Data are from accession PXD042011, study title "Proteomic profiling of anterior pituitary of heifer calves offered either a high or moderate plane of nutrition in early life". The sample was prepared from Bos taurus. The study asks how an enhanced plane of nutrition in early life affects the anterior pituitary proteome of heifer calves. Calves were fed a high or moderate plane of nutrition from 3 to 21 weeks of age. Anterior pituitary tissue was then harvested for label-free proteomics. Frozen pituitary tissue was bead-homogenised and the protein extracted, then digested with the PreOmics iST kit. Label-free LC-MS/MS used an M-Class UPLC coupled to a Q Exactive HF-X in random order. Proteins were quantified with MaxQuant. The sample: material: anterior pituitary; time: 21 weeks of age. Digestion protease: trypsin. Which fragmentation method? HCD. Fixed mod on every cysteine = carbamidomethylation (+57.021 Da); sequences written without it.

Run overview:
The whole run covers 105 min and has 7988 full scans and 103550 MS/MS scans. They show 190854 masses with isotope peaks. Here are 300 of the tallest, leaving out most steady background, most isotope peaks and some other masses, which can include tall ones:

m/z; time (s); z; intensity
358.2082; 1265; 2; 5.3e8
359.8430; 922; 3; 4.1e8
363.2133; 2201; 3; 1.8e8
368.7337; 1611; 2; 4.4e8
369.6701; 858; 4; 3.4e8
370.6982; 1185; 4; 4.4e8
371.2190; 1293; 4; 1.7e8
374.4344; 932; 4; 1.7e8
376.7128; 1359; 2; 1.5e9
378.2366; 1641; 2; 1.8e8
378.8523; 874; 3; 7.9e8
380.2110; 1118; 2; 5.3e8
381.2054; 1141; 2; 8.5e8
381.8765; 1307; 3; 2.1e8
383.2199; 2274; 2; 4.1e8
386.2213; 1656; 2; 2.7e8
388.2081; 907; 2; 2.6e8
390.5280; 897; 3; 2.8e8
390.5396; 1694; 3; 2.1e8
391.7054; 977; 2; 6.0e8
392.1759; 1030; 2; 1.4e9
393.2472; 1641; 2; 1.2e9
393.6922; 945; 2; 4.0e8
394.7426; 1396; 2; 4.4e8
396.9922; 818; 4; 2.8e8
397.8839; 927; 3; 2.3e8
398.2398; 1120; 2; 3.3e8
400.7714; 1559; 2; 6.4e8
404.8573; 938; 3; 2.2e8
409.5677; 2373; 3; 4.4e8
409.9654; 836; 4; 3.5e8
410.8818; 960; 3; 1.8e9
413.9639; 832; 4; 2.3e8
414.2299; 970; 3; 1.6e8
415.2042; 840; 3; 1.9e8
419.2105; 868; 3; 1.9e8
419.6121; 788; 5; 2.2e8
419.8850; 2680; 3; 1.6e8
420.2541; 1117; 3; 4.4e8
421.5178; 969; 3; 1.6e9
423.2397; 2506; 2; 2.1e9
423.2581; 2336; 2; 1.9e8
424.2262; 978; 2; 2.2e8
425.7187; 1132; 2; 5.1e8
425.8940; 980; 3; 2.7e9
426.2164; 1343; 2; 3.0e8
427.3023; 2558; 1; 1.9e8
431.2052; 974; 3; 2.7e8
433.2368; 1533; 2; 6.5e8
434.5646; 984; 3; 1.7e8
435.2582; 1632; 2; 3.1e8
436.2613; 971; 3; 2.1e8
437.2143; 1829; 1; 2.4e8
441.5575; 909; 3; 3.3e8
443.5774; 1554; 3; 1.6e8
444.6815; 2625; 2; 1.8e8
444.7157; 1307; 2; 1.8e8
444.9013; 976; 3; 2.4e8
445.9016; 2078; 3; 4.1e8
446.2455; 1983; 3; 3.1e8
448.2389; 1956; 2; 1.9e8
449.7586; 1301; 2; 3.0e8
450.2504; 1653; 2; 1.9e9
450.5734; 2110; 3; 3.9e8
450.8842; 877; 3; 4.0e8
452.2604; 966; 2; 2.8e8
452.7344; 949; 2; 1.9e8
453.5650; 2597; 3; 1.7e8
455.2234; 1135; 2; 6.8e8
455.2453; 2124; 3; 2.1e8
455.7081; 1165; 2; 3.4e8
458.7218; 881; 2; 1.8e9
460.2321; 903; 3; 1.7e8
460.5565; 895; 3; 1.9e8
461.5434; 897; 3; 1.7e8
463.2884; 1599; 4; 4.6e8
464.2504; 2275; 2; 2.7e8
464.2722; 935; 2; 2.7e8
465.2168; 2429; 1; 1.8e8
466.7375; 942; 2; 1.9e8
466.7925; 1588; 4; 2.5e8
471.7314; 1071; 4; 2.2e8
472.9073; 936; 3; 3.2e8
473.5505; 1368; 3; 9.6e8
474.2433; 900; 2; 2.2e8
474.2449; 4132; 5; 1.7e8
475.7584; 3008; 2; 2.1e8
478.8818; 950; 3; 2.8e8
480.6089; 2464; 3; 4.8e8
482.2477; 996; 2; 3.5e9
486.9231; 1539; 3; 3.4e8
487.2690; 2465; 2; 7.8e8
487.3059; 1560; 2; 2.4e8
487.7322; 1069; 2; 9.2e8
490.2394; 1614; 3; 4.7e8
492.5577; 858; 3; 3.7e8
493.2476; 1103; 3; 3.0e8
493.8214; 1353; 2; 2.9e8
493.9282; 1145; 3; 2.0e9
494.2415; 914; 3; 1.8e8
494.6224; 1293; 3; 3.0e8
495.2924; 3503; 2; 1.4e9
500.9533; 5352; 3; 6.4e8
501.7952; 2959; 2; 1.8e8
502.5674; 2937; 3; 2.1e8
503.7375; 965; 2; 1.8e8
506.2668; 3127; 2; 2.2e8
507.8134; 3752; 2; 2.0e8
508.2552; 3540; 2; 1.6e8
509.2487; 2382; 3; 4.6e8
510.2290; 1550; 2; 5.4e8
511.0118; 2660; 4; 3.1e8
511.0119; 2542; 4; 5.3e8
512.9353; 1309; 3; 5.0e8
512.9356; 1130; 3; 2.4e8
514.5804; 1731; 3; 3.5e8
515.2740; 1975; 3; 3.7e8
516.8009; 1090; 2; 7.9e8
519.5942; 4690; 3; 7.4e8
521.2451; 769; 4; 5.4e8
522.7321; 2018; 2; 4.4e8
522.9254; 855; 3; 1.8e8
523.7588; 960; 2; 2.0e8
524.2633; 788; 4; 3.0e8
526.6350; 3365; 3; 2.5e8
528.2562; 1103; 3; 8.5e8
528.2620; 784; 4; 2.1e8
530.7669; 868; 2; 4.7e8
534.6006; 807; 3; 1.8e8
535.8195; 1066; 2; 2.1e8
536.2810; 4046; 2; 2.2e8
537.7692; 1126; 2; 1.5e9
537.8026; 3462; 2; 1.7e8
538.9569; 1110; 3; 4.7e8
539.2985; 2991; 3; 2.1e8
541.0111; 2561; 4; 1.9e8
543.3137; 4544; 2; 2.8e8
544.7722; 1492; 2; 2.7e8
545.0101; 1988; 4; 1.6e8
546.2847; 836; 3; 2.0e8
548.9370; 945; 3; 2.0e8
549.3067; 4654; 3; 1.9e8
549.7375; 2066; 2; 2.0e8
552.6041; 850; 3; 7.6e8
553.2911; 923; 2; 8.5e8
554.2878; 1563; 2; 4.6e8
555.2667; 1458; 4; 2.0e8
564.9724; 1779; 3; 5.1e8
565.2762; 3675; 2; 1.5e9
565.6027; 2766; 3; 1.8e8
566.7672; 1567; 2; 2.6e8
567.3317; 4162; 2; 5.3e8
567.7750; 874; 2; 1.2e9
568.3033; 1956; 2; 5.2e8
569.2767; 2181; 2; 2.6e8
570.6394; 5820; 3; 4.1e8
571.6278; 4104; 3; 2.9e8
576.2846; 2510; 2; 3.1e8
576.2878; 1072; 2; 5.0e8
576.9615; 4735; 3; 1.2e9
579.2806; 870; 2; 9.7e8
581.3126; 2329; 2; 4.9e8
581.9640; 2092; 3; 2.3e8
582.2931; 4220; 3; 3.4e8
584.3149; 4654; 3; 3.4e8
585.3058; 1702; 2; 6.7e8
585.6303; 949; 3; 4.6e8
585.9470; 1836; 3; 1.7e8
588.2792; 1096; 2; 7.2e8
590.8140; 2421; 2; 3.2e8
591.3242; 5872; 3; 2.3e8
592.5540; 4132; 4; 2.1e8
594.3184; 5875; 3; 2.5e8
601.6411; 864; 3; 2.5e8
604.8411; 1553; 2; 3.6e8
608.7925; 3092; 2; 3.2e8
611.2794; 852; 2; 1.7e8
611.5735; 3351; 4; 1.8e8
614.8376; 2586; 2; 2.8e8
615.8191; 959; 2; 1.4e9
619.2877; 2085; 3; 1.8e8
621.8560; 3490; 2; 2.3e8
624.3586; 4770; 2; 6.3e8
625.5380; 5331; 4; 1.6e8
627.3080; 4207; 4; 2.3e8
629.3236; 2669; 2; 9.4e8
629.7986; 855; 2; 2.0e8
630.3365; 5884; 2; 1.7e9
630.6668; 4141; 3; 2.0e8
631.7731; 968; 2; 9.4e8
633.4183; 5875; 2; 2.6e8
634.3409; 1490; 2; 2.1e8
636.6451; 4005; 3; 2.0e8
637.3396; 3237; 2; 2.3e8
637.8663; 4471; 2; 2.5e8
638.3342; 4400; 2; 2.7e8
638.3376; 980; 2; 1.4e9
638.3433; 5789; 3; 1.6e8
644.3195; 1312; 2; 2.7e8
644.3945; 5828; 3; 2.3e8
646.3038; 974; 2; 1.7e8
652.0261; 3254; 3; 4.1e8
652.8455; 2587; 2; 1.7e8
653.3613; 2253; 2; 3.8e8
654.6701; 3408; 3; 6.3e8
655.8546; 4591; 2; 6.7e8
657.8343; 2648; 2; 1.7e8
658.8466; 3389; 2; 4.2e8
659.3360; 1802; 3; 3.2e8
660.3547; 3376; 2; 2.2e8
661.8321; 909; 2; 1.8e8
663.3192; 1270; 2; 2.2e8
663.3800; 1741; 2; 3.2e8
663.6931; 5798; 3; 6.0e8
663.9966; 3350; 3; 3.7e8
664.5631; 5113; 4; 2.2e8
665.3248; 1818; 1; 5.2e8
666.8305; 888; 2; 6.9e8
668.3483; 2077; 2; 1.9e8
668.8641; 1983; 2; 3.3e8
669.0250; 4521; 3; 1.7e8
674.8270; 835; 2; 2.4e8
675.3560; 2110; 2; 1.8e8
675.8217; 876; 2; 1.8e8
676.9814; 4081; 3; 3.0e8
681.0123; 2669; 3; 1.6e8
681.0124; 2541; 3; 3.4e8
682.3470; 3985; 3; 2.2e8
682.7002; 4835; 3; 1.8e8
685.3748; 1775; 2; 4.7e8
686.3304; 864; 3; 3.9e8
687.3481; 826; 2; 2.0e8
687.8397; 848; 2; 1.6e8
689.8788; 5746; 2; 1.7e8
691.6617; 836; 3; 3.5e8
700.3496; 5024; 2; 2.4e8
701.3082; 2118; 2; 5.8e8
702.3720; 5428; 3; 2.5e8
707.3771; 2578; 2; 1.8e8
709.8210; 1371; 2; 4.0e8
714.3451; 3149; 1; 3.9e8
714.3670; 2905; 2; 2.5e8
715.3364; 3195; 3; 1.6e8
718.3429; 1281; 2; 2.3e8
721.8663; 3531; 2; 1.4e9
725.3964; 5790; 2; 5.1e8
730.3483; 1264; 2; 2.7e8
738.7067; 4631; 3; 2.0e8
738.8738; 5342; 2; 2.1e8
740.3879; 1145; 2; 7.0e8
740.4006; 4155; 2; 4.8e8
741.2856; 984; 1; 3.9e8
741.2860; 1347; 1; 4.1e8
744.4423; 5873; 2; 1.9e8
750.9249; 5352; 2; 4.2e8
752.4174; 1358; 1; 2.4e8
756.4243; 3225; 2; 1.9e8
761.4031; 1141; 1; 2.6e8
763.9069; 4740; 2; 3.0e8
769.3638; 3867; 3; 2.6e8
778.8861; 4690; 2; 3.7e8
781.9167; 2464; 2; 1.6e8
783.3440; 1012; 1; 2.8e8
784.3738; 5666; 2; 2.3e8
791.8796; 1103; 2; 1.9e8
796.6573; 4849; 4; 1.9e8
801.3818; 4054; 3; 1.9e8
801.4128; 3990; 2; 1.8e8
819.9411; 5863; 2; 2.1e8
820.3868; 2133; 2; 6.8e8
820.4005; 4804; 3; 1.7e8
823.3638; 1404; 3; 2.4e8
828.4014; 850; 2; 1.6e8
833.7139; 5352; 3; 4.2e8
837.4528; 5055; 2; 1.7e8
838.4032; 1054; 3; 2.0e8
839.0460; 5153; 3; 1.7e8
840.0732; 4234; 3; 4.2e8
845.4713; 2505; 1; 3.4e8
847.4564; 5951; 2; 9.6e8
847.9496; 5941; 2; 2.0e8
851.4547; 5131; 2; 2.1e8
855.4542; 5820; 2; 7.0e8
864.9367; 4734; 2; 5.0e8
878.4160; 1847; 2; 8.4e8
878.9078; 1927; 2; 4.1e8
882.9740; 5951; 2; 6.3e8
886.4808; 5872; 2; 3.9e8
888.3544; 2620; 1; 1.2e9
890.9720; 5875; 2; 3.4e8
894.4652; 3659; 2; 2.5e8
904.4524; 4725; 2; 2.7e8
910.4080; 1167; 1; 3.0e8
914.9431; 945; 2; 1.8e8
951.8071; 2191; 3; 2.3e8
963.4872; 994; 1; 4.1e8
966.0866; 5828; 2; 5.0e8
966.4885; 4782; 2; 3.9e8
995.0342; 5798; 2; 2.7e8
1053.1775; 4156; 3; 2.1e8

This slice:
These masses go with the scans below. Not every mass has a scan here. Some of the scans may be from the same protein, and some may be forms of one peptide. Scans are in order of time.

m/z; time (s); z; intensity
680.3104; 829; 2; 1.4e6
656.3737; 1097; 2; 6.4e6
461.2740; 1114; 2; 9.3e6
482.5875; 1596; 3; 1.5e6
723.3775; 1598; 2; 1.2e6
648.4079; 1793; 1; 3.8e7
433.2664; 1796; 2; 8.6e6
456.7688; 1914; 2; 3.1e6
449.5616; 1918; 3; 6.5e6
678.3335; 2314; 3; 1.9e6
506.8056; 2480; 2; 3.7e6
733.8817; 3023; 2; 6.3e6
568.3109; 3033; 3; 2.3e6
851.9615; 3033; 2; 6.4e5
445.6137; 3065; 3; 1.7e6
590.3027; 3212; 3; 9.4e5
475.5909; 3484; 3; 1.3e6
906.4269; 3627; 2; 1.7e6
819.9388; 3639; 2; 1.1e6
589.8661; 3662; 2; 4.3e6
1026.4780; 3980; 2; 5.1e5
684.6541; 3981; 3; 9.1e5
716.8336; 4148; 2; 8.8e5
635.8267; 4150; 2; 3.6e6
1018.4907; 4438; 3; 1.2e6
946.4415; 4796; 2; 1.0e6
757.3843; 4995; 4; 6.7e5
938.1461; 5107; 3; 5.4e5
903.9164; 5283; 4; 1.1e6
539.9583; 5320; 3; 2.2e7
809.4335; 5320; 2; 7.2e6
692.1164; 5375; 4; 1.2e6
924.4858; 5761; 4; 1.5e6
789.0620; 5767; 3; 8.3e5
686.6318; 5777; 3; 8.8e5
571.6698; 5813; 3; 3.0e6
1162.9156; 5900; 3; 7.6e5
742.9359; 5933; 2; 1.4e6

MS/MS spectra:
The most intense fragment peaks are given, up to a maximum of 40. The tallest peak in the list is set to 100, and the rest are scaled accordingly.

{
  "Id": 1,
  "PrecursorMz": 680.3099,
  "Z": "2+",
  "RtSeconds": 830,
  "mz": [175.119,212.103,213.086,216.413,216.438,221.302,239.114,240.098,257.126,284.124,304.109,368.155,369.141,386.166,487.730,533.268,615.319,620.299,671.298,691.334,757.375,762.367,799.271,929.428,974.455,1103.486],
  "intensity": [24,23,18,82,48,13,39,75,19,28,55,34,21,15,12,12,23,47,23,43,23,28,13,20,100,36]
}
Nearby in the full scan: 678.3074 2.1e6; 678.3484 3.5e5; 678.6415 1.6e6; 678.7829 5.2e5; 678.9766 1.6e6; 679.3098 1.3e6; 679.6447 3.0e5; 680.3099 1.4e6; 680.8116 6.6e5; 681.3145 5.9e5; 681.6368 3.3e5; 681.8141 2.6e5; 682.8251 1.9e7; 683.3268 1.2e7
ID: QQEPDAASTAGER
Certainty: very strong, 99%
Source protein: Proton myo-inositol cotransporter (SLC2A13, E1BML6)
Matched peaks:
175.119,y1
533.268,y5
620.299,y6
691.334,y7
762.367,y8
974.455,y10
487.730,y10++
1103.486,y11
257.126,b2
386.166,b3
239.114,b2-H2O
240.098,b2-NH3
368.155,b3-H2O
369.141,b3-NH3
671.298,parent-H2O++
213.086,internal PD
284.124,internal PDA

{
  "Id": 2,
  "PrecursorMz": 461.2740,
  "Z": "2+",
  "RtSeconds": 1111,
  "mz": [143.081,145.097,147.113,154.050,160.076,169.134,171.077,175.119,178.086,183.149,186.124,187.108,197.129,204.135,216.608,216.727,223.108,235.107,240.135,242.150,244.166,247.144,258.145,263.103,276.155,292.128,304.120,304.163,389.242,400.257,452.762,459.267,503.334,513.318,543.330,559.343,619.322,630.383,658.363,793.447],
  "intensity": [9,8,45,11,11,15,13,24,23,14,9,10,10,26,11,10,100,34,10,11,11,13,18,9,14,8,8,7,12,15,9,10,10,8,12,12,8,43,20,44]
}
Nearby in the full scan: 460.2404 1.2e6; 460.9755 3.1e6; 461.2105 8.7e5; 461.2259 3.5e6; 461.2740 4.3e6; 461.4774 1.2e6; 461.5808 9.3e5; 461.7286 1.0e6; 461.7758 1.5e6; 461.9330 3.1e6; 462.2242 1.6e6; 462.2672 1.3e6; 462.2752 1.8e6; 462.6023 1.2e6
ID: KYAGLLEK
Certainty: very strong, 99%
Source protein: Platelet-activating factor acetylhydrolase IB subunit beta (PAFAH1B1, P43033)
Matched peaks:
147.113,y1
276.155,y2
389.242,y3
559.343,y5
630.383,y6
793.447,y7
258.145,y2-H2O
452.762,parent-NH3++
242.150,internal AGL
292.128,internal YAG

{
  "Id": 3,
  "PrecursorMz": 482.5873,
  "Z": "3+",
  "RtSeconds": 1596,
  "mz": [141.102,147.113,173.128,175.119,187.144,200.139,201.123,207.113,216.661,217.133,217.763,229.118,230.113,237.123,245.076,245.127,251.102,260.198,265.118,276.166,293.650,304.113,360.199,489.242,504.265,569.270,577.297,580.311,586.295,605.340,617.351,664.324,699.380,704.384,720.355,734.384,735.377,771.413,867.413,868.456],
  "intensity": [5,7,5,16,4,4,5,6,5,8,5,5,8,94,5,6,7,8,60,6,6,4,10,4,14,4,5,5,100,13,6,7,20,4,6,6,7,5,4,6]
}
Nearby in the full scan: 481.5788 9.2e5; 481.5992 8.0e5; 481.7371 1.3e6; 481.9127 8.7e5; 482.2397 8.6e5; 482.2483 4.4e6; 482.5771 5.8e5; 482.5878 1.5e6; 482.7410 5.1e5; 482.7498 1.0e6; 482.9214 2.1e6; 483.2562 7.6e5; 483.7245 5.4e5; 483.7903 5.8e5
ID: AKVEAENSLDELK
Certainty: strong, 90%
Source protein: CD2-associated protein (CD2AP, A0A3Q1N369)
Matched peaks:
147.113,y1
260.198,y2
504.265,y4
617.351,y5
704.384,y6
200.139,b2
141.102,b3-H2O++

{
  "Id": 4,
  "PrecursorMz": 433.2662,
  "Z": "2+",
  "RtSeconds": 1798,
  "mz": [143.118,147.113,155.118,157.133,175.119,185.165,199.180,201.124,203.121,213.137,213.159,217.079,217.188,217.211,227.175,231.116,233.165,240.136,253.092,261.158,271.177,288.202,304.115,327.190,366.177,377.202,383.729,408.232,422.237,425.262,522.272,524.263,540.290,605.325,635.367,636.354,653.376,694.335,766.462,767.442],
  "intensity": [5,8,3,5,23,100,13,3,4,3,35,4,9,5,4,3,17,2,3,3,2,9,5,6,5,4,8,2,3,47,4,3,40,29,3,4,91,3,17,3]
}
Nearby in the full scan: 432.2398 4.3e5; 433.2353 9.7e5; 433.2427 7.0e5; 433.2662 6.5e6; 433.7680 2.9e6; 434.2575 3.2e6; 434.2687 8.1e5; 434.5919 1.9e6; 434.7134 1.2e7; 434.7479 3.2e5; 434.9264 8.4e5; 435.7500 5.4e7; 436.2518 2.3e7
ID: VLLDHLR
Certainty: very strong, 99%
Source protein: Adipocyte plasma membrane-associated protein (APMAP, Q3T0E5)
Matched peaks:
175.119,y1
288.202,y2
425.262,y3
540.290,y4
653.376,y5
327.190,y5++
766.462,y6
383.729,y6++
213.159,b2
271.177,y2-NH3
408.232,y3-NH3
522.272,y4-H2O
635.367,y5-H2O
636.354,y5-NH3
185.165,a2
199.180,internal LL-CO
227.175,internal LL
253.092,internal DH
366.177,internal LDH

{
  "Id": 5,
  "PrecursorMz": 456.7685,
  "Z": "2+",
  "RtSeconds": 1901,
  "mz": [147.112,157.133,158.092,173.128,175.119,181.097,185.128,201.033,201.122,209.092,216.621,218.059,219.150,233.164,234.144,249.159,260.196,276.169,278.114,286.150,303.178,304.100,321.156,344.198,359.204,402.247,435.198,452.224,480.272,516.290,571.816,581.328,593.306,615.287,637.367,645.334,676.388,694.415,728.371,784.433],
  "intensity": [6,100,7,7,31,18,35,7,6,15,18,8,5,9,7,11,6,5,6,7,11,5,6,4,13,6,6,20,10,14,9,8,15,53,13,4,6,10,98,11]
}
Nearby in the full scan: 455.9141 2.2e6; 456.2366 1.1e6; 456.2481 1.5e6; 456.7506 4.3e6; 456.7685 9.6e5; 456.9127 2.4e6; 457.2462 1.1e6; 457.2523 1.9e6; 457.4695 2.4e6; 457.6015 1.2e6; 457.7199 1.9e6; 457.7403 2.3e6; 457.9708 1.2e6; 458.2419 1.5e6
ID: KFFLTTR
Certainty: strong, 90%
Source protein: Calpain-2 catalytic subunit (CAPN2, Q27971)
Matched peaks:
175.119,y1
784.433,y6
276.169,b2
637.367,b5
158.092,y1-NH3
359.204,y3-H2O

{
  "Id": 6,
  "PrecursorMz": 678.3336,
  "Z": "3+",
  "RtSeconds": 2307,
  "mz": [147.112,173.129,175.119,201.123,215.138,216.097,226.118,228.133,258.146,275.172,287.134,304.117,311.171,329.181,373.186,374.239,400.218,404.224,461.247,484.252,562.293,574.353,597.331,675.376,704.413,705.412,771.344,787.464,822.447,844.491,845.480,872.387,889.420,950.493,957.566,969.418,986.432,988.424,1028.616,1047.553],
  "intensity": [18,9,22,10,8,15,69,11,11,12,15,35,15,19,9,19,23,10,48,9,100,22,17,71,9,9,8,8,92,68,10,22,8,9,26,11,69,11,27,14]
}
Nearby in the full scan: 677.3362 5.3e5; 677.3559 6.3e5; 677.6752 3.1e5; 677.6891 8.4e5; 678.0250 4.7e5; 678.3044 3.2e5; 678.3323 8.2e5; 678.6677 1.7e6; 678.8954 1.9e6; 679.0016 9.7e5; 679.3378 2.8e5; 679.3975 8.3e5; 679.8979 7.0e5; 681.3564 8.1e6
ID: RPTEICDNPQFITGGATR
Certainty: very strong, 99%
Source protein: Calpain-2 catalytic subunit (CAPN2, Q27971)
Matched peaks:
175.119,y1
404.224,y4
461.247,y5
562.293,y6
675.376,y7
822.447,y8
950.493,y9
1047.553,y10
484.252,b4
597.331,b5
872.387,b7
986.432,b8
329.181,y7-H2O++
969.418,b8-NH3
215.138,internal IT
216.097,internal TGG
226.118,internal PQ
287.134,internal TGGA
373.186,internal PQF
Looks chimeric with: LSQALGNVTVVQK, 2+, precursor 678.90. Ions: y1 147.112, b2 201.123, y2 275.172, y3 374.239, b4 400.218, y5 574.353, y7 787.464, y8 844.491, y9 957.566

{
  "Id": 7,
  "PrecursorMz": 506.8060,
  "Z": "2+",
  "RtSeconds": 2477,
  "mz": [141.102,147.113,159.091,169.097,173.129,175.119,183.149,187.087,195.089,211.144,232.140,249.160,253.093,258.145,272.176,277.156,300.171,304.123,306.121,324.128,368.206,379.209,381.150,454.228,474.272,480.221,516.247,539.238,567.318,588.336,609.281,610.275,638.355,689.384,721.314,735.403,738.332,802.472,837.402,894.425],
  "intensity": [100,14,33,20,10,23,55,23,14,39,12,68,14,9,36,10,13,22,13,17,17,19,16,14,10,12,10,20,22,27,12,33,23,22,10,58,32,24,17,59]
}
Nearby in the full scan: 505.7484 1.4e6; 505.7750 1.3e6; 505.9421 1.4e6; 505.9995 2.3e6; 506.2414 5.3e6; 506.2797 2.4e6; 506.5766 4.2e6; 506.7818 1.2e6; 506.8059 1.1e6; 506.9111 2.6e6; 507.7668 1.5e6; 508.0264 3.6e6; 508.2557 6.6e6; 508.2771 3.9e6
ID: PLITPSLGSK
Certainty: moderate, 70%
Source protein: CD2-associated protein (CD2AP, A0A3Q1N369), if the peptide is right
Matched peaks:
147.113,y1
588.336,y6
689.384,y7
802.472,y8
211.144,b2
183.149,a2

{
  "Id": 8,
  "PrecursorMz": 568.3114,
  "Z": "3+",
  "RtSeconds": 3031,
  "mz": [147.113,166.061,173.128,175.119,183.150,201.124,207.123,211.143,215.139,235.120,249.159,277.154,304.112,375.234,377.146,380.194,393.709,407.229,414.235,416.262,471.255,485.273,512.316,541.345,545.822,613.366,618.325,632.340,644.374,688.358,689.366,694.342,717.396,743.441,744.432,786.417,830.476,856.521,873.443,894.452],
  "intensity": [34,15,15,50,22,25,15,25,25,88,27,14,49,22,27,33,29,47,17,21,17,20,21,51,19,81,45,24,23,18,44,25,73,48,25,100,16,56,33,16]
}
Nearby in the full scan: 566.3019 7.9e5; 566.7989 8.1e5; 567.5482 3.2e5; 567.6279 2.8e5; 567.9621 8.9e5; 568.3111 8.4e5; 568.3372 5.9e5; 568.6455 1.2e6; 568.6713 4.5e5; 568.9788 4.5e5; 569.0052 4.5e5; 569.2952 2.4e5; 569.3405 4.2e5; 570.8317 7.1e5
ID: KINDFVLSPGPQPYK
Certainty: very strong, 99%
Source protein: Eukaryotic translation initiation factor 2A (EIF2A, A0AAA9SB04)
Matched peaks:
147.113,y1
407.229,y3
632.340,y5
689.366,y6
786.417,y7
393.709,y7++
873.443,y8
471.255,b4
618.325,b5
717.396,b6
830.476,b7
377.146,internal NDF
380.194,internal PGPQ

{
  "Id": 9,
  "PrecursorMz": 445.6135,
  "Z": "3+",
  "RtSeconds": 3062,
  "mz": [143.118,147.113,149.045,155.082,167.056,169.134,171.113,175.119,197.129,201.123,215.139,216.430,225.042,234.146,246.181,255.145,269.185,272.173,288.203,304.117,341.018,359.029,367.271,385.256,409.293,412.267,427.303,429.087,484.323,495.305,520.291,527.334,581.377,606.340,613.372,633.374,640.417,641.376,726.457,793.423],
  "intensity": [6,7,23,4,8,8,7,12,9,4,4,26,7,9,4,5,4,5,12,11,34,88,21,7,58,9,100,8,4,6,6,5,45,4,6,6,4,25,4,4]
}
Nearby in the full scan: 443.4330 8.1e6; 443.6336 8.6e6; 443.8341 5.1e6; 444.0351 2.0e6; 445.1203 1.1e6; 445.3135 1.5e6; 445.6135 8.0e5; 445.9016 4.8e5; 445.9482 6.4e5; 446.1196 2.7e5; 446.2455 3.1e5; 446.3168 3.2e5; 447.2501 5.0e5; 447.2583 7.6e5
ID: RALATQLPVLPR
Certainty: very strong, 99%
Source protein: Oxaloacetate tautomerase FAHD2B, mitochondrial (FAHD2B, Q2KIB0) (or a close relative)
Matched peaks:
175.119,y1
272.173,y2
385.256,y3
484.323,y4
581.377,y5
412.267,b4
641.376,b6
255.145,y2-NH3
495.305,b5-H2O

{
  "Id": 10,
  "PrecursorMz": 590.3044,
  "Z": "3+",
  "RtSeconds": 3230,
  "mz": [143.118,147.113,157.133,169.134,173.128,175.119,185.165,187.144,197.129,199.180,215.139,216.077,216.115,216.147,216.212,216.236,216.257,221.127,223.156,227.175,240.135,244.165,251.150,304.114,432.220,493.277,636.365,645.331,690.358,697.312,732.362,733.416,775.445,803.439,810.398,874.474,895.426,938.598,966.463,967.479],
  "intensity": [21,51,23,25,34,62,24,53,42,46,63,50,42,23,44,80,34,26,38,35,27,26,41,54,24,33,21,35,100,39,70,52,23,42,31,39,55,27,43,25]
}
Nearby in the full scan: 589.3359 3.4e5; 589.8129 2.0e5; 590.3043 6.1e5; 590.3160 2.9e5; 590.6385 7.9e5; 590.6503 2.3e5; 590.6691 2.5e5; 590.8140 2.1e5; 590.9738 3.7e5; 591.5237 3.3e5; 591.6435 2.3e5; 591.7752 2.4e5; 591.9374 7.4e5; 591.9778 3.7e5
ID: DRTFAVLAYSNVQER
Certainty: very strong, 99%
Source protein: Protein cereblon (CRBN, Q0P564)
Matched peaks:
175.119,y1
432.220,y3
645.331,y5
732.362,y6
895.426,y7
966.463,y8
690.358,b6
803.439,b7
874.474,b8
775.445,a7

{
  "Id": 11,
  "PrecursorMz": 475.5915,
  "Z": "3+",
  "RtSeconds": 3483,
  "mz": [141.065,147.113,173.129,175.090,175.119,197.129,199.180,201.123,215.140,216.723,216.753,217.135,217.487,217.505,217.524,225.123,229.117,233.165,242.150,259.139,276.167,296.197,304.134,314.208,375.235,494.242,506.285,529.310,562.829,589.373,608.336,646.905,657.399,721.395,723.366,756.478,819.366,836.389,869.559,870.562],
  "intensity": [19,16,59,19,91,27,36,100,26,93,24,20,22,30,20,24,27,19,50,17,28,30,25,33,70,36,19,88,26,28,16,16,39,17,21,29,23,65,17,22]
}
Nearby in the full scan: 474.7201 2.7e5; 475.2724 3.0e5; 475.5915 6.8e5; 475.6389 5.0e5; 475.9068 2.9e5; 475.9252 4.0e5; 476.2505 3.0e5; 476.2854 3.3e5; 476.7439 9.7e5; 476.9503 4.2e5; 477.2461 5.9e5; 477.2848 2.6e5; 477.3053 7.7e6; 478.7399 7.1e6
ID: KMSFLNDLTVTR
Certainty: moderate, 70%
Source protein: Adipocyte plasma membrane-associated protein (APMAP, Q3T0E5), if the peptide is right
Matched peaks:
175.119,y1
276.167,y2
375.235,y3
589.373,y5
494.242,b4
836.389,b7
259.139,y2-NH3
819.366,b7-NH3
296.197,internal LTV-H2O
314.208,internal LTV

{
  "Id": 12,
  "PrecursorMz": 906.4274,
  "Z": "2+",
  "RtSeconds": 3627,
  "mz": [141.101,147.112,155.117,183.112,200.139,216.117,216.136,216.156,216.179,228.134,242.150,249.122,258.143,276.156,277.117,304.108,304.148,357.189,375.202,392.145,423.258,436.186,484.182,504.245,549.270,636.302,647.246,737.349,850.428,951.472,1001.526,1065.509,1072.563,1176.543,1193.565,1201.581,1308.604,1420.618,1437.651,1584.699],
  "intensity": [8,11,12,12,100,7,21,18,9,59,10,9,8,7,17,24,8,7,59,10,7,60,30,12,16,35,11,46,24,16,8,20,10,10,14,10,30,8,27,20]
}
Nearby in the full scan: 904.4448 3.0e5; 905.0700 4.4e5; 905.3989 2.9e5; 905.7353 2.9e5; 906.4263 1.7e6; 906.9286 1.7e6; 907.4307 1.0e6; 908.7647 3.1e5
ID: NLFEDQNTLTSICEK
Certainty: very strong, 99%
Source protein: Exportin-2 (CSE1L, A5D785)
Matched peaks:
147.112,y1
276.156,y2
436.186,y3
549.270,y4
636.302,y5
737.349,y6
850.428,y7
951.472,y8
1065.509,y9
1193.565,y10
1308.604,y11
1437.651,y12
1584.699,y13
228.134,b2
375.202,b3
504.245,b4
1176.543,b10
258.143,y2-H2O
1420.618,y12-NH3
357.189,b3-H2O
200.139,a2
249.122,internal FE-CO
277.117,internal FE
392.145,internal FED

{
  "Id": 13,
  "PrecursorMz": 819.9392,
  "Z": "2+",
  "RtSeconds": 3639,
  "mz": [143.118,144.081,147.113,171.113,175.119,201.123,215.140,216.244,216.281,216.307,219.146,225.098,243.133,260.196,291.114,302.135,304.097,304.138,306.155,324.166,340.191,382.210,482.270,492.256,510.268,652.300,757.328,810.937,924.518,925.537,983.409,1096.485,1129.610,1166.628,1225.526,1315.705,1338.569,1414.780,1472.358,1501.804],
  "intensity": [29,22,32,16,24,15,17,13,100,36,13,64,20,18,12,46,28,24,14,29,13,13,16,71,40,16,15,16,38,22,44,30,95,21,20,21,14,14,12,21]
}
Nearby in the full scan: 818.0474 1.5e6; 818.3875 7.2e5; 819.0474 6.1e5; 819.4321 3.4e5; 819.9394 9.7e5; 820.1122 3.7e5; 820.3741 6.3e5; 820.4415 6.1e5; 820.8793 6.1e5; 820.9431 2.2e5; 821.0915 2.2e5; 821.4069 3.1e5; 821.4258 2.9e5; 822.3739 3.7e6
ID: HSVSVPAGSSLEDILK
Certainty: strong, 90%
Source protein: Transcobalamin-2 (TCN2, Q9XSC9)
Matched peaks:
147.113,y1
260.196,y2
1129.610,y11
1315.705,y13
1414.780,y14
1501.804,y15
225.098,b2
324.166,b3
510.268,b5
306.155,b3-H2O
492.256,b5-H2O
482.270,a5
810.937,parent-H2O++

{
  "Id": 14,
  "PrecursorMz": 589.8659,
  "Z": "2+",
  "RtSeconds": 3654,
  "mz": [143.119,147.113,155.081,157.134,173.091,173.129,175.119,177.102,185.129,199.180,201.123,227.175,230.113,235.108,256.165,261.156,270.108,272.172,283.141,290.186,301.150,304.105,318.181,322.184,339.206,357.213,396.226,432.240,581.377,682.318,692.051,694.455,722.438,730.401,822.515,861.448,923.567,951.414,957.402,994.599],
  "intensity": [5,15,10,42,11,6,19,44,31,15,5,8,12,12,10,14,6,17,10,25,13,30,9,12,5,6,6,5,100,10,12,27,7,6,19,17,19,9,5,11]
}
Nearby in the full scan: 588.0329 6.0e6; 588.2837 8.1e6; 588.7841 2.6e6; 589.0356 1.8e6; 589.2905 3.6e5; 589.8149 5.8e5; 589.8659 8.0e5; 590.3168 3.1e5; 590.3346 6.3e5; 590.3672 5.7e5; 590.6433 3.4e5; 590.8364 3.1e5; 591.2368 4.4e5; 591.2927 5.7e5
Against scan 9, the neutral mass is about 156.10 Da lighter. Recurring here: that scan's y1, y2 and y5. Shifted by that mass: that scan's b4 to 256.165 (b3 here).
ID: ALATQLPVLPR
Certainty: very strong, 99%
Source protein: Oxaloacetate tautomerase FAHD2B, mitochondrial (FAHD2B, Q2KIB0) (or a close relative)
Matched peaks:
175.119,y1
272.172,y2
581.377,y5
694.455,y6
822.515,y7
923.567,y8
994.599,y9
185.129,b2
256.165,b3
357.213,b4
339.206,b4-H2O
157.134,a2
155.081,internal AT-H2O
173.091,internal AT
230.113,internal TQ
283.141,internal ATQ-H2O
301.150,internal ATQ

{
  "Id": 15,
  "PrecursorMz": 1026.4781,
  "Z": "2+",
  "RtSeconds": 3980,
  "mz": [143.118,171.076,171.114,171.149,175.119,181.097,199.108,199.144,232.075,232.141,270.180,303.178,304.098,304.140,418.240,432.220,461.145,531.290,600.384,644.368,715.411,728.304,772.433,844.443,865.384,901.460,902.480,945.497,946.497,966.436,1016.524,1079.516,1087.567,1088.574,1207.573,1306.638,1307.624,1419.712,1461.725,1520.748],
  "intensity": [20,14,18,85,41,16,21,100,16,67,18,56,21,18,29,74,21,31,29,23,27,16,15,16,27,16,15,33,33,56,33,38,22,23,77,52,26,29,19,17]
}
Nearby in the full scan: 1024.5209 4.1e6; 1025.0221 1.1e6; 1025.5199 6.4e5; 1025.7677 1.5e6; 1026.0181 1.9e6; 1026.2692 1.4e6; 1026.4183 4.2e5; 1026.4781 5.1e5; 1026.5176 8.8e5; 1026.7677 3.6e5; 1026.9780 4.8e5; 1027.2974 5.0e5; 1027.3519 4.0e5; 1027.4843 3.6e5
ID: ACNDATLVQITSNMDSVGR
Certainty: very strong, 99%
Source protein: G protein subunit beta 4 (GNB4, A5PKD6)
Matched peaks:
175.119,y1
232.141,y2
418.240,y4
865.384,y8
966.436,y9
1079.516,y10
1207.573,y11
1306.638,y12
232.075,b2
461.145,b4
728.304,b7-H2O

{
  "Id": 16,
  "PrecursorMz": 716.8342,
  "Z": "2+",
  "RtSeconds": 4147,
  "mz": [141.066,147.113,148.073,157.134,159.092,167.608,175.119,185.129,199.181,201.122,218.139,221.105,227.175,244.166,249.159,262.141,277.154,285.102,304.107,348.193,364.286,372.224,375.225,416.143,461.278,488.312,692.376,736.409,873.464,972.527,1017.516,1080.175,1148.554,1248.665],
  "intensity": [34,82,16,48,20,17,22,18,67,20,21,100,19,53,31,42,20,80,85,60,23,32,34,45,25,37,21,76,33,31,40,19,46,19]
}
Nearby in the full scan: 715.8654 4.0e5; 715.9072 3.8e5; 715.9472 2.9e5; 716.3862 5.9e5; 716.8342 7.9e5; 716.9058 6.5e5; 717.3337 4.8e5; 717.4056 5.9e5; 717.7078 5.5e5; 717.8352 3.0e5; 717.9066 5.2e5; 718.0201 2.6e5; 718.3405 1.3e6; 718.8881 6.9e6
ID: M(ox)HMWVEDILDK
Certainty: very strong, 99%
Source protein: Prenylcysteine oxidase 1 (PCYOX1, F1N2K1)
Matched peaks:
147.113,y1
262.141,y2
375.225,y3
488.312,y4
285.102,b2
416.143,b3
221.105,b2-CH4SO
159.092,Imm-W

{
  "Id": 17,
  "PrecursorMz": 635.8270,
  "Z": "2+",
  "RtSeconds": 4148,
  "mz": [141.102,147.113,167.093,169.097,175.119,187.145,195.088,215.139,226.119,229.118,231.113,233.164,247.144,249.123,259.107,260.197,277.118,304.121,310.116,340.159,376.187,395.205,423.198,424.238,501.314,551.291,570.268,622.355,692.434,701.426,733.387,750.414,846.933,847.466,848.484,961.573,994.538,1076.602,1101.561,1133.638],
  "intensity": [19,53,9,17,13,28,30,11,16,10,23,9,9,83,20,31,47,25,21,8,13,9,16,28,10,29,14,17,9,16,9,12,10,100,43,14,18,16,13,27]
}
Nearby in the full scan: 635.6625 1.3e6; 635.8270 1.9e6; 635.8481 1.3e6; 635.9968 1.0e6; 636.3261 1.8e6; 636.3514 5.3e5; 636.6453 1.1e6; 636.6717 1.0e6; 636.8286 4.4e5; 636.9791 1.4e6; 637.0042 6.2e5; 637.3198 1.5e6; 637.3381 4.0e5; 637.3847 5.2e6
ID: EFFPQNTFLK
Certainty: very strong, 99%
Source protein: Lipase (LIPA, A6H713)
Matched peaks:
147.113,y1
260.197,y2
622.355,y5
750.414,y6
847.466,y7
424.238,y7++
994.538,y8
277.118,b2
733.387,y6-NH3
259.107,b2-H2O
249.123,a2
226.119,internal PQ
340.159,internal PQN
Looks chimeric with: HGDIFTVLVGGR, 2+, precursor 635.85. Ions: y1 175.119, b2 195.088, b3 310.116, b4 423.198, y5 501.314, b5 570.268, y7 701.426, y10 1076.602, y11 1133.638

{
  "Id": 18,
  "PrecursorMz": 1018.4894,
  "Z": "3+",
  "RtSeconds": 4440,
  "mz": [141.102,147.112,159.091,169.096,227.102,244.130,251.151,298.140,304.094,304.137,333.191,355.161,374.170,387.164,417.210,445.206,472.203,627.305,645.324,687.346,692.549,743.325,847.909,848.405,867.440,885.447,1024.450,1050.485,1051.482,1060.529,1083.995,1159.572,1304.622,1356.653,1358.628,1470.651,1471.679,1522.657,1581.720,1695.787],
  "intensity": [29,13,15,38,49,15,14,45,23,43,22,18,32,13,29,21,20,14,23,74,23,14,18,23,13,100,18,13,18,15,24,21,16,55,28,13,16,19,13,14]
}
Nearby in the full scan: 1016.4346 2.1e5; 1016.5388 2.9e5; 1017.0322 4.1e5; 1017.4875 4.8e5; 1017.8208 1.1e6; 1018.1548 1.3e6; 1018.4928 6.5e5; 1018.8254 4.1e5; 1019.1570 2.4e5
ID: APEFSIFVLHACAHN(deam)PTGTDPTPEQWK with an M+2 precursor
Certainty: strong, 85%
Source protein: Aspartate aminotransferase, cytoplasmic (GOT1, P33097)
Matched peaks:
147.112,y1
333.191,y2
687.346,y5
885.447,y7
1356.653,y12
1471.679,y13
1024.450,y18++
169.096,b2
298.140,b3
445.206,b4
645.324,b6
1695.787,b15
848.405,b15++
1083.995,b20++
867.440,y7-H2O
627.305,b6-H2O
141.102,a2
417.210,a4
227.102,internal PE
251.151,internal LH
355.161,internal PEQ
374.170,internal PEF
472.203,internal PTGTD
159.091,Imm-W

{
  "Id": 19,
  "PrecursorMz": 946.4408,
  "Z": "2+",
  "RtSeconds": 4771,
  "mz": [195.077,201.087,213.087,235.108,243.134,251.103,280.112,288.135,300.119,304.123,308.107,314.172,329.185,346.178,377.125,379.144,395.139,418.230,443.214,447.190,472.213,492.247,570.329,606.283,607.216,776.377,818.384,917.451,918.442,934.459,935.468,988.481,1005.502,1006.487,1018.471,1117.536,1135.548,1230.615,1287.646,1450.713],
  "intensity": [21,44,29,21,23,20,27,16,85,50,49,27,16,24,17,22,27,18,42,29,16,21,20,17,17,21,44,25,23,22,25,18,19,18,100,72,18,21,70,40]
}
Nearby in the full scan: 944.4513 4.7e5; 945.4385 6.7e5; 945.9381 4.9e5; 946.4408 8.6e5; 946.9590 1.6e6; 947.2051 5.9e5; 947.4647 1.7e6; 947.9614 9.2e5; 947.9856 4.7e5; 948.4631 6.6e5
ID: unidentified
A peptide near this m/z would explain some peaks: AELEYGLVAEAEAEAAEK, 2+, precursor 946.96. Ions: b2 201.087, b3 314.172, y4 418.230, b4 443.214, y8 818.384, y10 1018.471, y11 1117.536, y12 1230.615, y13 1287.646, y14 1450.713

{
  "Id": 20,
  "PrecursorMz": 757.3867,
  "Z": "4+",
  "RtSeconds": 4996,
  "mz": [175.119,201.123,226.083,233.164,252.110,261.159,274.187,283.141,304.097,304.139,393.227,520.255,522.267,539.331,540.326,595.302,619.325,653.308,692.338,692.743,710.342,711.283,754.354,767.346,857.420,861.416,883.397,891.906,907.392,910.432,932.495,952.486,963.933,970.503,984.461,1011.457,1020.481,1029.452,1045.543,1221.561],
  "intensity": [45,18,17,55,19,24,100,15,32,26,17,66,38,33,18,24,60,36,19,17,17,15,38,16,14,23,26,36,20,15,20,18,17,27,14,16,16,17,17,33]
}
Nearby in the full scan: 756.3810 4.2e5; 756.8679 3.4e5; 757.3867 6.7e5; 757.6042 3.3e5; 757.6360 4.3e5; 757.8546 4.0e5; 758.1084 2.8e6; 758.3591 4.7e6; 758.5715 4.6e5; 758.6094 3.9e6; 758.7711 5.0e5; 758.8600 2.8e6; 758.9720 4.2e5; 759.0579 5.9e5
ID: FKLPPGEYIVVPSTFEPNKDGDFCIR with an M+1 precursor
Certainty: strong, 90%
Source protein: Calpain-2 catalytic subunit (CAPN2, Q27971)
Matched peaks:
175.119,y1
595.302,y4
710.342,y5
767.346,y6
1221.561,y10
891.906,y15++
932.495,b8
883.397,y15-NH3++

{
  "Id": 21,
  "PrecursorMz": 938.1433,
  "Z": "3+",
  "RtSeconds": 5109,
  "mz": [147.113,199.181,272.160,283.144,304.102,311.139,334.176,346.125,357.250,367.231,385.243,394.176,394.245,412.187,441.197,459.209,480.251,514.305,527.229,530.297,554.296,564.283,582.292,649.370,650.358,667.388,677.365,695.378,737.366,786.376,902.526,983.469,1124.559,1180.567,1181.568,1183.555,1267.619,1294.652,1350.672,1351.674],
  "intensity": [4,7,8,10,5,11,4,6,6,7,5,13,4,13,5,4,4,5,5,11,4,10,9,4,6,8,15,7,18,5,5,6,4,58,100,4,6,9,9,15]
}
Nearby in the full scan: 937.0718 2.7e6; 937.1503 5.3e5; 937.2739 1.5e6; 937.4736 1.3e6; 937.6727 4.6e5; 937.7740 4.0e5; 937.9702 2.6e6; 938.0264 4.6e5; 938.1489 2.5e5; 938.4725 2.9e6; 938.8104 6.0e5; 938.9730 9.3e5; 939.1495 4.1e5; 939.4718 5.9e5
ID: ETDLVNFDDIASSENLLHLTANRPK
Certainty: weak, 60%
Source protein: CD2-associated protein (CD2AP, A0A3Q1N369), if the peptide is right
Matched peaks:
147.113,y1
514.305,y4
346.125,b3
459.209,b4
441.197,b4-H2O

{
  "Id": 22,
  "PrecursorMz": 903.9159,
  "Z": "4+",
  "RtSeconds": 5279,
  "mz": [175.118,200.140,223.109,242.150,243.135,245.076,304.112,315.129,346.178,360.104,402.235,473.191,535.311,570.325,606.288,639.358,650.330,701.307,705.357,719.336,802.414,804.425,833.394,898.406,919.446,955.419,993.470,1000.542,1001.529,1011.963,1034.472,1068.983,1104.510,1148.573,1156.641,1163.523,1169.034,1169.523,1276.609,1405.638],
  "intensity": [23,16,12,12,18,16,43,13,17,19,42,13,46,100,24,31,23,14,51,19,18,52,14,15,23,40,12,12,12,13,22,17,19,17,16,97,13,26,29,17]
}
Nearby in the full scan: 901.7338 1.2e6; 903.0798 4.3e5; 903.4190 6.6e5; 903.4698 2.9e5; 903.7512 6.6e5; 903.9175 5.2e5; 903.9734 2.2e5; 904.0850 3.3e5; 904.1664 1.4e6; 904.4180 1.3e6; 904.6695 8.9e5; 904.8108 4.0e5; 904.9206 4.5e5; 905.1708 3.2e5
ID: KADYQVVDDEIEANIDEIDISEDDIDDGFRR
Certainty: very strong, 99%
Source protein: Calpain-2 catalytic subunit (CAPN2, Q27971)
Matched peaks:
175.118,y1
535.311,y4
650.330,y5
993.470,y8
719.336,y12++
833.394,y14++
955.419,y16++
1011.963,y17++
1068.983,y18++
1104.510,y19++
1169.034,y20++
200.140,b2
606.288,b5
705.357,b6
804.425,b7
919.446,b8
1034.472,b9
1163.523,b10
1276.609,b11
1405.638,b12
243.135,internal EI
245.076,internal DE
315.129,internal EAN
360.104,internal DDE
473.191,internal DDEI

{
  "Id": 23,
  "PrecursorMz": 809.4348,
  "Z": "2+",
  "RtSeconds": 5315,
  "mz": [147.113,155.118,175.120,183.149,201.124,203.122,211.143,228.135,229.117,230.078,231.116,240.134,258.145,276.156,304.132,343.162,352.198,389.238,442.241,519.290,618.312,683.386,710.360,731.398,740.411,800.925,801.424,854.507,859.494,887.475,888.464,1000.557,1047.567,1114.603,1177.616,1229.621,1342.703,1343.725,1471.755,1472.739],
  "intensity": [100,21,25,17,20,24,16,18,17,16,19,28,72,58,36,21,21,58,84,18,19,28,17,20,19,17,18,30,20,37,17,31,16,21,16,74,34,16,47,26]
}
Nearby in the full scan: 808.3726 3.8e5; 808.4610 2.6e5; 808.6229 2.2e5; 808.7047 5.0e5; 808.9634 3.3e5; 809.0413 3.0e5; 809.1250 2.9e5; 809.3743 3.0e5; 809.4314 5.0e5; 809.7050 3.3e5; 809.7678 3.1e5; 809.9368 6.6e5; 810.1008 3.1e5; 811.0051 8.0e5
ID: RGLDLQGFLNDLEK
Certainty: very strong, 99%
Source protein: Aspartate aminotransferase, cytoplasmic (GOT1, P33097)
Matched peaks:
147.113,y1
276.156,y2
389.238,y3
618.312,y5
731.398,y6
442.241,b4
683.386,b6
740.411,b7
887.475,b8
1000.557,b9
1114.603,b10
1229.621,b11
1342.703,b12
1471.755,b13
258.145,y2-H2O
800.925,parent-NH3++
201.124,internal LD-CO
228.135,internal LN
229.117,internal LD
230.078,internal ND
343.162,internal LND
801.424,parent-NH3++ iso1

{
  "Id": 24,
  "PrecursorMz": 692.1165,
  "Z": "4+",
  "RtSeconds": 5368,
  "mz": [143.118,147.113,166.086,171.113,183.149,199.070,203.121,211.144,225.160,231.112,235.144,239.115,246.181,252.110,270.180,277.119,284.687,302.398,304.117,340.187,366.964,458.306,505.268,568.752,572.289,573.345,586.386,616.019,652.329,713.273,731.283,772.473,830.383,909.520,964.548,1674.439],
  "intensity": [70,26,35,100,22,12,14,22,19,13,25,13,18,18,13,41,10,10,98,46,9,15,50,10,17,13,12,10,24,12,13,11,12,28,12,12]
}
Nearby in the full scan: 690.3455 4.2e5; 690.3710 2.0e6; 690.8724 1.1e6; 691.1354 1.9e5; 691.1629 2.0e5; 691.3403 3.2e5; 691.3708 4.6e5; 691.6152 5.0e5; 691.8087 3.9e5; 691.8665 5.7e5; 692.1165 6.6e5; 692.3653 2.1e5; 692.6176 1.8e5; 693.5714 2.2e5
ID: VAVYATHNPAGTSVQNMIHWLQVVK with an M+2 precursor
Certainty: strong, 90%
Source protein: Lipase (LIPA, A6H713)
Matched peaks:
147.113,y1
246.181,y2
586.386,y5
772.473,y6
909.520,y7
171.113,b2
270.180,b3
143.118,a2

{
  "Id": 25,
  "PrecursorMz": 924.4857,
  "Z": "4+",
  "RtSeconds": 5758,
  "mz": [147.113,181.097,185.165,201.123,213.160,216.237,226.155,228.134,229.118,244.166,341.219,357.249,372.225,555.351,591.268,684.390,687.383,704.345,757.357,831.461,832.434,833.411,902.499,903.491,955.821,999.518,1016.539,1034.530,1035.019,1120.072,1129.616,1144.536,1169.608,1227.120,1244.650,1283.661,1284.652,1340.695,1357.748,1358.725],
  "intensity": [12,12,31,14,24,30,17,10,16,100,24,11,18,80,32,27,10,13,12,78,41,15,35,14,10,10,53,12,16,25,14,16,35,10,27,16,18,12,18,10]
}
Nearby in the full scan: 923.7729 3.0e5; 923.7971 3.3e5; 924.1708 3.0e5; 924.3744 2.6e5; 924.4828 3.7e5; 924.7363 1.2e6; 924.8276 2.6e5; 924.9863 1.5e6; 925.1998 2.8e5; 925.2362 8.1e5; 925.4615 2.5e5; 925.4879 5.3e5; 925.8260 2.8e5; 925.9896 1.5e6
ID: LVQFQAPHLAGPHLGLESGN(deam)GGGVIDLNAFEPTLPK
Certainty: strong, 90%
Source protein: Oxaloacetate tautomerase FAHD2B, mitochondrial (FAHD2B, Q2KIB0) (or a close relative)
Matched peaks:
147.113,y1
244.166,y2
357.249,y3
555.351,y5
684.390,y6
831.461,y7
902.499,y8
1016.539,y9
1129.616,y10
1244.650,y11
1357.748,y12
213.160,b2
341.219,b3
687.383,b6
1034.530,b20++
1120.072,b23++
1169.608,b24++
1283.661,b26++
226.155,y2-H2O
999.518,y9-NH3
1340.695,y12-NH3
903.491,b8-H2O
185.165,a2
201.123,internal ID-CO
228.134,internal VQ
229.118,internal ID

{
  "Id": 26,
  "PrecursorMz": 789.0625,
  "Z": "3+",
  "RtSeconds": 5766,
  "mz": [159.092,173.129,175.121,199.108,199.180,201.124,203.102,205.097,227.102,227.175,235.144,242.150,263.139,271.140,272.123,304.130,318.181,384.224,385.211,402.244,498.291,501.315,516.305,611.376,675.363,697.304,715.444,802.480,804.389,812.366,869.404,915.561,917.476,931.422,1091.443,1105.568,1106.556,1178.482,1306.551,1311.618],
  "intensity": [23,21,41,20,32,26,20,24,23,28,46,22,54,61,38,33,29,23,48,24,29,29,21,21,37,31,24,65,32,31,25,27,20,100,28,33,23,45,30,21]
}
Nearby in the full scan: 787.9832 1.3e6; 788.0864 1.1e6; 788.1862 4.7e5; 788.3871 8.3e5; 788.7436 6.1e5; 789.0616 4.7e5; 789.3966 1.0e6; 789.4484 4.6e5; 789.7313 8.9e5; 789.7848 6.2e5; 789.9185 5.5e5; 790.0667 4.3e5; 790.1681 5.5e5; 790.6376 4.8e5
ID: TTSLLLLGFLQSCPHSCFQR
Certainty: strong, 90%
Source protein: BH3-interacting domain death agonist (BID, F6QP63)
Matched peaks:
175.121,y1
697.304,y5
931.422,y7
1091.443,y8
1178.482,y9
1306.551,y10
812.366,y13++
203.102,b2
516.305,b5
272.123,b3-H2O
385.211,b4-H2O
498.291,b5-H2O
611.376,b6-H2O
318.181,internal LGF
Looks chimeric with: KPLVIIAEDVDGEALSTLVLNR, 3+, precursor 789.12. Ions: y3 402.244, y4 501.315, y6 715.444, y7 802.480, y8 915.561

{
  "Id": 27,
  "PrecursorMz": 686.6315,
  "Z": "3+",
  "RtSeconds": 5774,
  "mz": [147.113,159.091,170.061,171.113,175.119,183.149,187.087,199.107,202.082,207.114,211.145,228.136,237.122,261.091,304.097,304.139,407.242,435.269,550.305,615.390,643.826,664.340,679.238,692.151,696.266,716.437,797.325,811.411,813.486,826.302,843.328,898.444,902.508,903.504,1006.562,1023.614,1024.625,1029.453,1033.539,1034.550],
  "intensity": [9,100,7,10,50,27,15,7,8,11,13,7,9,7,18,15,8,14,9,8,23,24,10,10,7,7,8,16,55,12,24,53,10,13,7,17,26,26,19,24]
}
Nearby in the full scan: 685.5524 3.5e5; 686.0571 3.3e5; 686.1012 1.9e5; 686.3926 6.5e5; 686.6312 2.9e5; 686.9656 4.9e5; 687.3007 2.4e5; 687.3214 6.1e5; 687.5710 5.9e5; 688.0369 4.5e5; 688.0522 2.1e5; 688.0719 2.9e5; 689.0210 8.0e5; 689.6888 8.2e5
ID: QHEDGEFWMSFNDFLR
Certainty: very strong, 99%
Source protein: Calpain-2 catalytic subunit (CAPN2, Q27971)
Matched peaks:
175.119,y1
435.269,y3
550.305,y4
664.340,y5
811.411,y6
898.444,y7
696.266,b6
843.328,b7
679.238,b6-NH3
826.302,b7-NH3
1029.453,parent++
159.091,Imm-W

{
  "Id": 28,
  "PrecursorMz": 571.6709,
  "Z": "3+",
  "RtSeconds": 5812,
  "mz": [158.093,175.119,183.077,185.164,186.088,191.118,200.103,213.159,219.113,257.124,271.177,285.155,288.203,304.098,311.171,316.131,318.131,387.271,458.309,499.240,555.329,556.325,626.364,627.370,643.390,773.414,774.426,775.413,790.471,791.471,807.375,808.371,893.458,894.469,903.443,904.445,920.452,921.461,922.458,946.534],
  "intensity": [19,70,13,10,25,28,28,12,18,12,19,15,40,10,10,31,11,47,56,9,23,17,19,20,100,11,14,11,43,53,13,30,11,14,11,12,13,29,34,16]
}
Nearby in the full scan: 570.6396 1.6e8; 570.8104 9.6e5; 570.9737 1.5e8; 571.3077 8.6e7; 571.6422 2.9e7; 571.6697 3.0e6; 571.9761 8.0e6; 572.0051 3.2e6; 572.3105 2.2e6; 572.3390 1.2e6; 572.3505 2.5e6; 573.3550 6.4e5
ID: AQIVELLCVVEALKK
Certainty: weak, 60%
Source protein: CD2-associated protein (CD2AP, A0A3Q1N369), if the peptide is right
Matched peaks:
946.534,y8
200.103,b2
183.077,b2-NH3
Looks chimeric with: FPAM(ox)SLSGLFANAVLR, 3+, precursor 570.64. Ions: y1 175.119, y2 288.203, y3 387.271, y4 458.309, y6 643.390, b8 807.375, b9 920.452

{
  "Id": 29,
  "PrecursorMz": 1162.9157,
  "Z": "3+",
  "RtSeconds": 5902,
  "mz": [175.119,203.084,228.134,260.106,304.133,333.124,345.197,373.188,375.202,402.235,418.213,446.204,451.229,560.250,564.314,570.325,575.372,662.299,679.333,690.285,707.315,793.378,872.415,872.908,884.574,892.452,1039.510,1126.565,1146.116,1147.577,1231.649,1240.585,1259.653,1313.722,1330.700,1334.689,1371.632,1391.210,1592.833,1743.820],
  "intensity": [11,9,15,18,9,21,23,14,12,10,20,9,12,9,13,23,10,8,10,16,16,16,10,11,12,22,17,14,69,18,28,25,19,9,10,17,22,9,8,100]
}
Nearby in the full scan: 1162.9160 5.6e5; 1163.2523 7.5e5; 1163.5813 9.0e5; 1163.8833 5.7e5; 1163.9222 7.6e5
ID: MSNINFLNFDPPIEEFHQHYEPLVTTLIK
Certainty: strong, 90%
Source protein: Prenylcysteine oxidase 1 (PCYOX1, F1N2K1)
Matched peaks:
575.372,y5
884.574,y8
1313.722,y11
1146.116,y19++
333.124,b3
446.204,b4
560.250,b5
707.315,b6
690.285,b6-NH3
1743.820,b15-H2O
375.202,internal INF

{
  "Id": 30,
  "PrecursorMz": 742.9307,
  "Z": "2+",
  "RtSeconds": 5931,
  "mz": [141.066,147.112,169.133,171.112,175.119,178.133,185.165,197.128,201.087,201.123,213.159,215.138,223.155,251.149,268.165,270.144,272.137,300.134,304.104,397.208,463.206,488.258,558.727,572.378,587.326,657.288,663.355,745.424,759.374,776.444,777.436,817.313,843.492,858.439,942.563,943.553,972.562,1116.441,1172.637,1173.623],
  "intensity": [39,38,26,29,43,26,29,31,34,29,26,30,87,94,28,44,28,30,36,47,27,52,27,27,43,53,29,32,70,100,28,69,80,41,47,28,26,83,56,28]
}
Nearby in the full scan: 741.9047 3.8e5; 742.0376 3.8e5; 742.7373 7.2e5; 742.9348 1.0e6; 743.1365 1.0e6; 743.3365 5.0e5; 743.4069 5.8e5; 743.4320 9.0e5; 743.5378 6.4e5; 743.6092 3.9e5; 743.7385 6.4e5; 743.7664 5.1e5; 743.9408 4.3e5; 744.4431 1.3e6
ID: SLGDRIRDLAQLK
Certainty: strong, 90%
Source protein: Signal transducer and activator of transcription (STAT6, F1MGJ4)
Matched peaks:
147.112,y1
572.378,y5
843.492,y7
201.123,b2

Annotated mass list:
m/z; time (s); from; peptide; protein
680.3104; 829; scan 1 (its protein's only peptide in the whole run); QQEPDAASTAGER; SLC2A13 (rests on one peptide)
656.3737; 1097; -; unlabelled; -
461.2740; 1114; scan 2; KYAGLLEK; PAFAH1B1
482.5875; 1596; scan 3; AKVEAENSLDELK; CD2AP
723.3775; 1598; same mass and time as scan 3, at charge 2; AKVEAENSLDELK; CD2AP
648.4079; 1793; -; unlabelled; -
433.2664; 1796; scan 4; VLLDHLR; APMAP
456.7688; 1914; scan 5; KFFLTTR; CAPN2
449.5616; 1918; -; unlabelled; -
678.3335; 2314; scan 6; RPTEICDNPQFITGGATR; CAPN2
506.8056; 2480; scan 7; PLITPSLGSK (uncertain); CD2AP, if the peptide is right
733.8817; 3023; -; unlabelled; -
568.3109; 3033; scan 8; KINDFVLSPGPQPYK; EIF2A
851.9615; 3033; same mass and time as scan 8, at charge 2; KINDFVLSPGPQPYK; EIF2A
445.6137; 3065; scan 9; RALATQLPVLPR; FAHD2B (or a close relative)
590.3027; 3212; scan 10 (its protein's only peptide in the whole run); DRTFAVLAYSNVQER; CRBN (rests on one peptide)
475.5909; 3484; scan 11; KMSFLNDLTVTR (uncertain); APMAP, if the peptide is right
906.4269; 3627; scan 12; NLFEDQNTLTSICEK; CSE1L
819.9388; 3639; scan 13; HSVSVPAGSSLEDILK; TCN2
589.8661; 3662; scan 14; ALATQLPVLPR; FAHD2B (or a close relative)
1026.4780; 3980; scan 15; ACNDATLVQITSNMDSVGR; GNB4
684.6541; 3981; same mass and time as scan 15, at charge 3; ACNDATLVQITSNMDSVGR; GNB4
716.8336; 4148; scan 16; M(ox)HMWVEDILDK; PCYOX1
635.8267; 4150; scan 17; EFFPQNTFLK; LIPA
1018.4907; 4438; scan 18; APEFSIFVLHACAHN(deam)PTGTDPTPEQWK with an M+2 precursor; GOT1
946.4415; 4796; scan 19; unlabelled; -
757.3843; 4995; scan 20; FKLPPGEYIVVPSTFEPNKDGDFCIR with an M+1 precursor; CAPN2
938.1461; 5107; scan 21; ETDLVNFDDIASSENLLHLTANRPK (uncertain); CD2AP, if the peptide is right
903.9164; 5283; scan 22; KADYQVVDDEIEANIDEIDISEDDIDDGFRR; CAPN2
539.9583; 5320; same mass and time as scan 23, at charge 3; RGLDLQGFLNDLEK; GOT1
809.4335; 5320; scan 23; RGLDLQGFLNDLEK; GOT1
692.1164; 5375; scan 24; VAVYATHNPAGTSVQNMIHWLQVVK with an M+2 precursor; LIPA
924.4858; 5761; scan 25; LVQFQAPHLAGPHLGLESGN(deam)GGGVIDLNAFEPTLPK; FAHD2B (or a close relative)
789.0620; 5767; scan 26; TTSLLLLGFLQSCPHSCFQR; BID
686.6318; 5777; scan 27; QHEDGEFWMSFNDFLR; CAPN2
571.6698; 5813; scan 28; AQIVELLCVVEALKK (uncertain); CD2AP, if the peptide is right
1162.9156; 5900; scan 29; MSNINFLNFDPPIEEFHQHYEPLVTTLIK; PCYOX1
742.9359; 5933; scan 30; SLGDRIRDLAQLK; STAT6

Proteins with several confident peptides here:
- Scans 5, 6, 20, 22 and 27: 5 peptides of Calpain-2 catalytic subunit (CAPN2, Q27971). These scans cover residues 77-94, 318-333, 451-457, 475-500 and 506-536 of its 700 residues.
- Scans 9, 14 and 25: 3 peptides of Oxaloacetate tautomerase FAHD2B, mitochondrial (FAHD2B, Q2KIB0). These scans cover residues 29-64 and 82-93 of its 314 residues. Each could also come from a close relative.
- Scans 16 and 29: 2 peptides of Prenylcysteine oxidase 1 (PCYOX1, F1N2K1). These scans cover residues 155-165 and 324-352 of its 508 residues.
- Scans 17 and 24: 2 peptides of Lipase (LIPA, A6H713). These scans cover residues 232-241 and 277-301 of its 399 residues.
- Scans 18 and 23: 2 peptides of Aspartate aminotransferase, cytoplasmic (GOT1, P33097). These scans cover residues 167-207 of its 413 residues.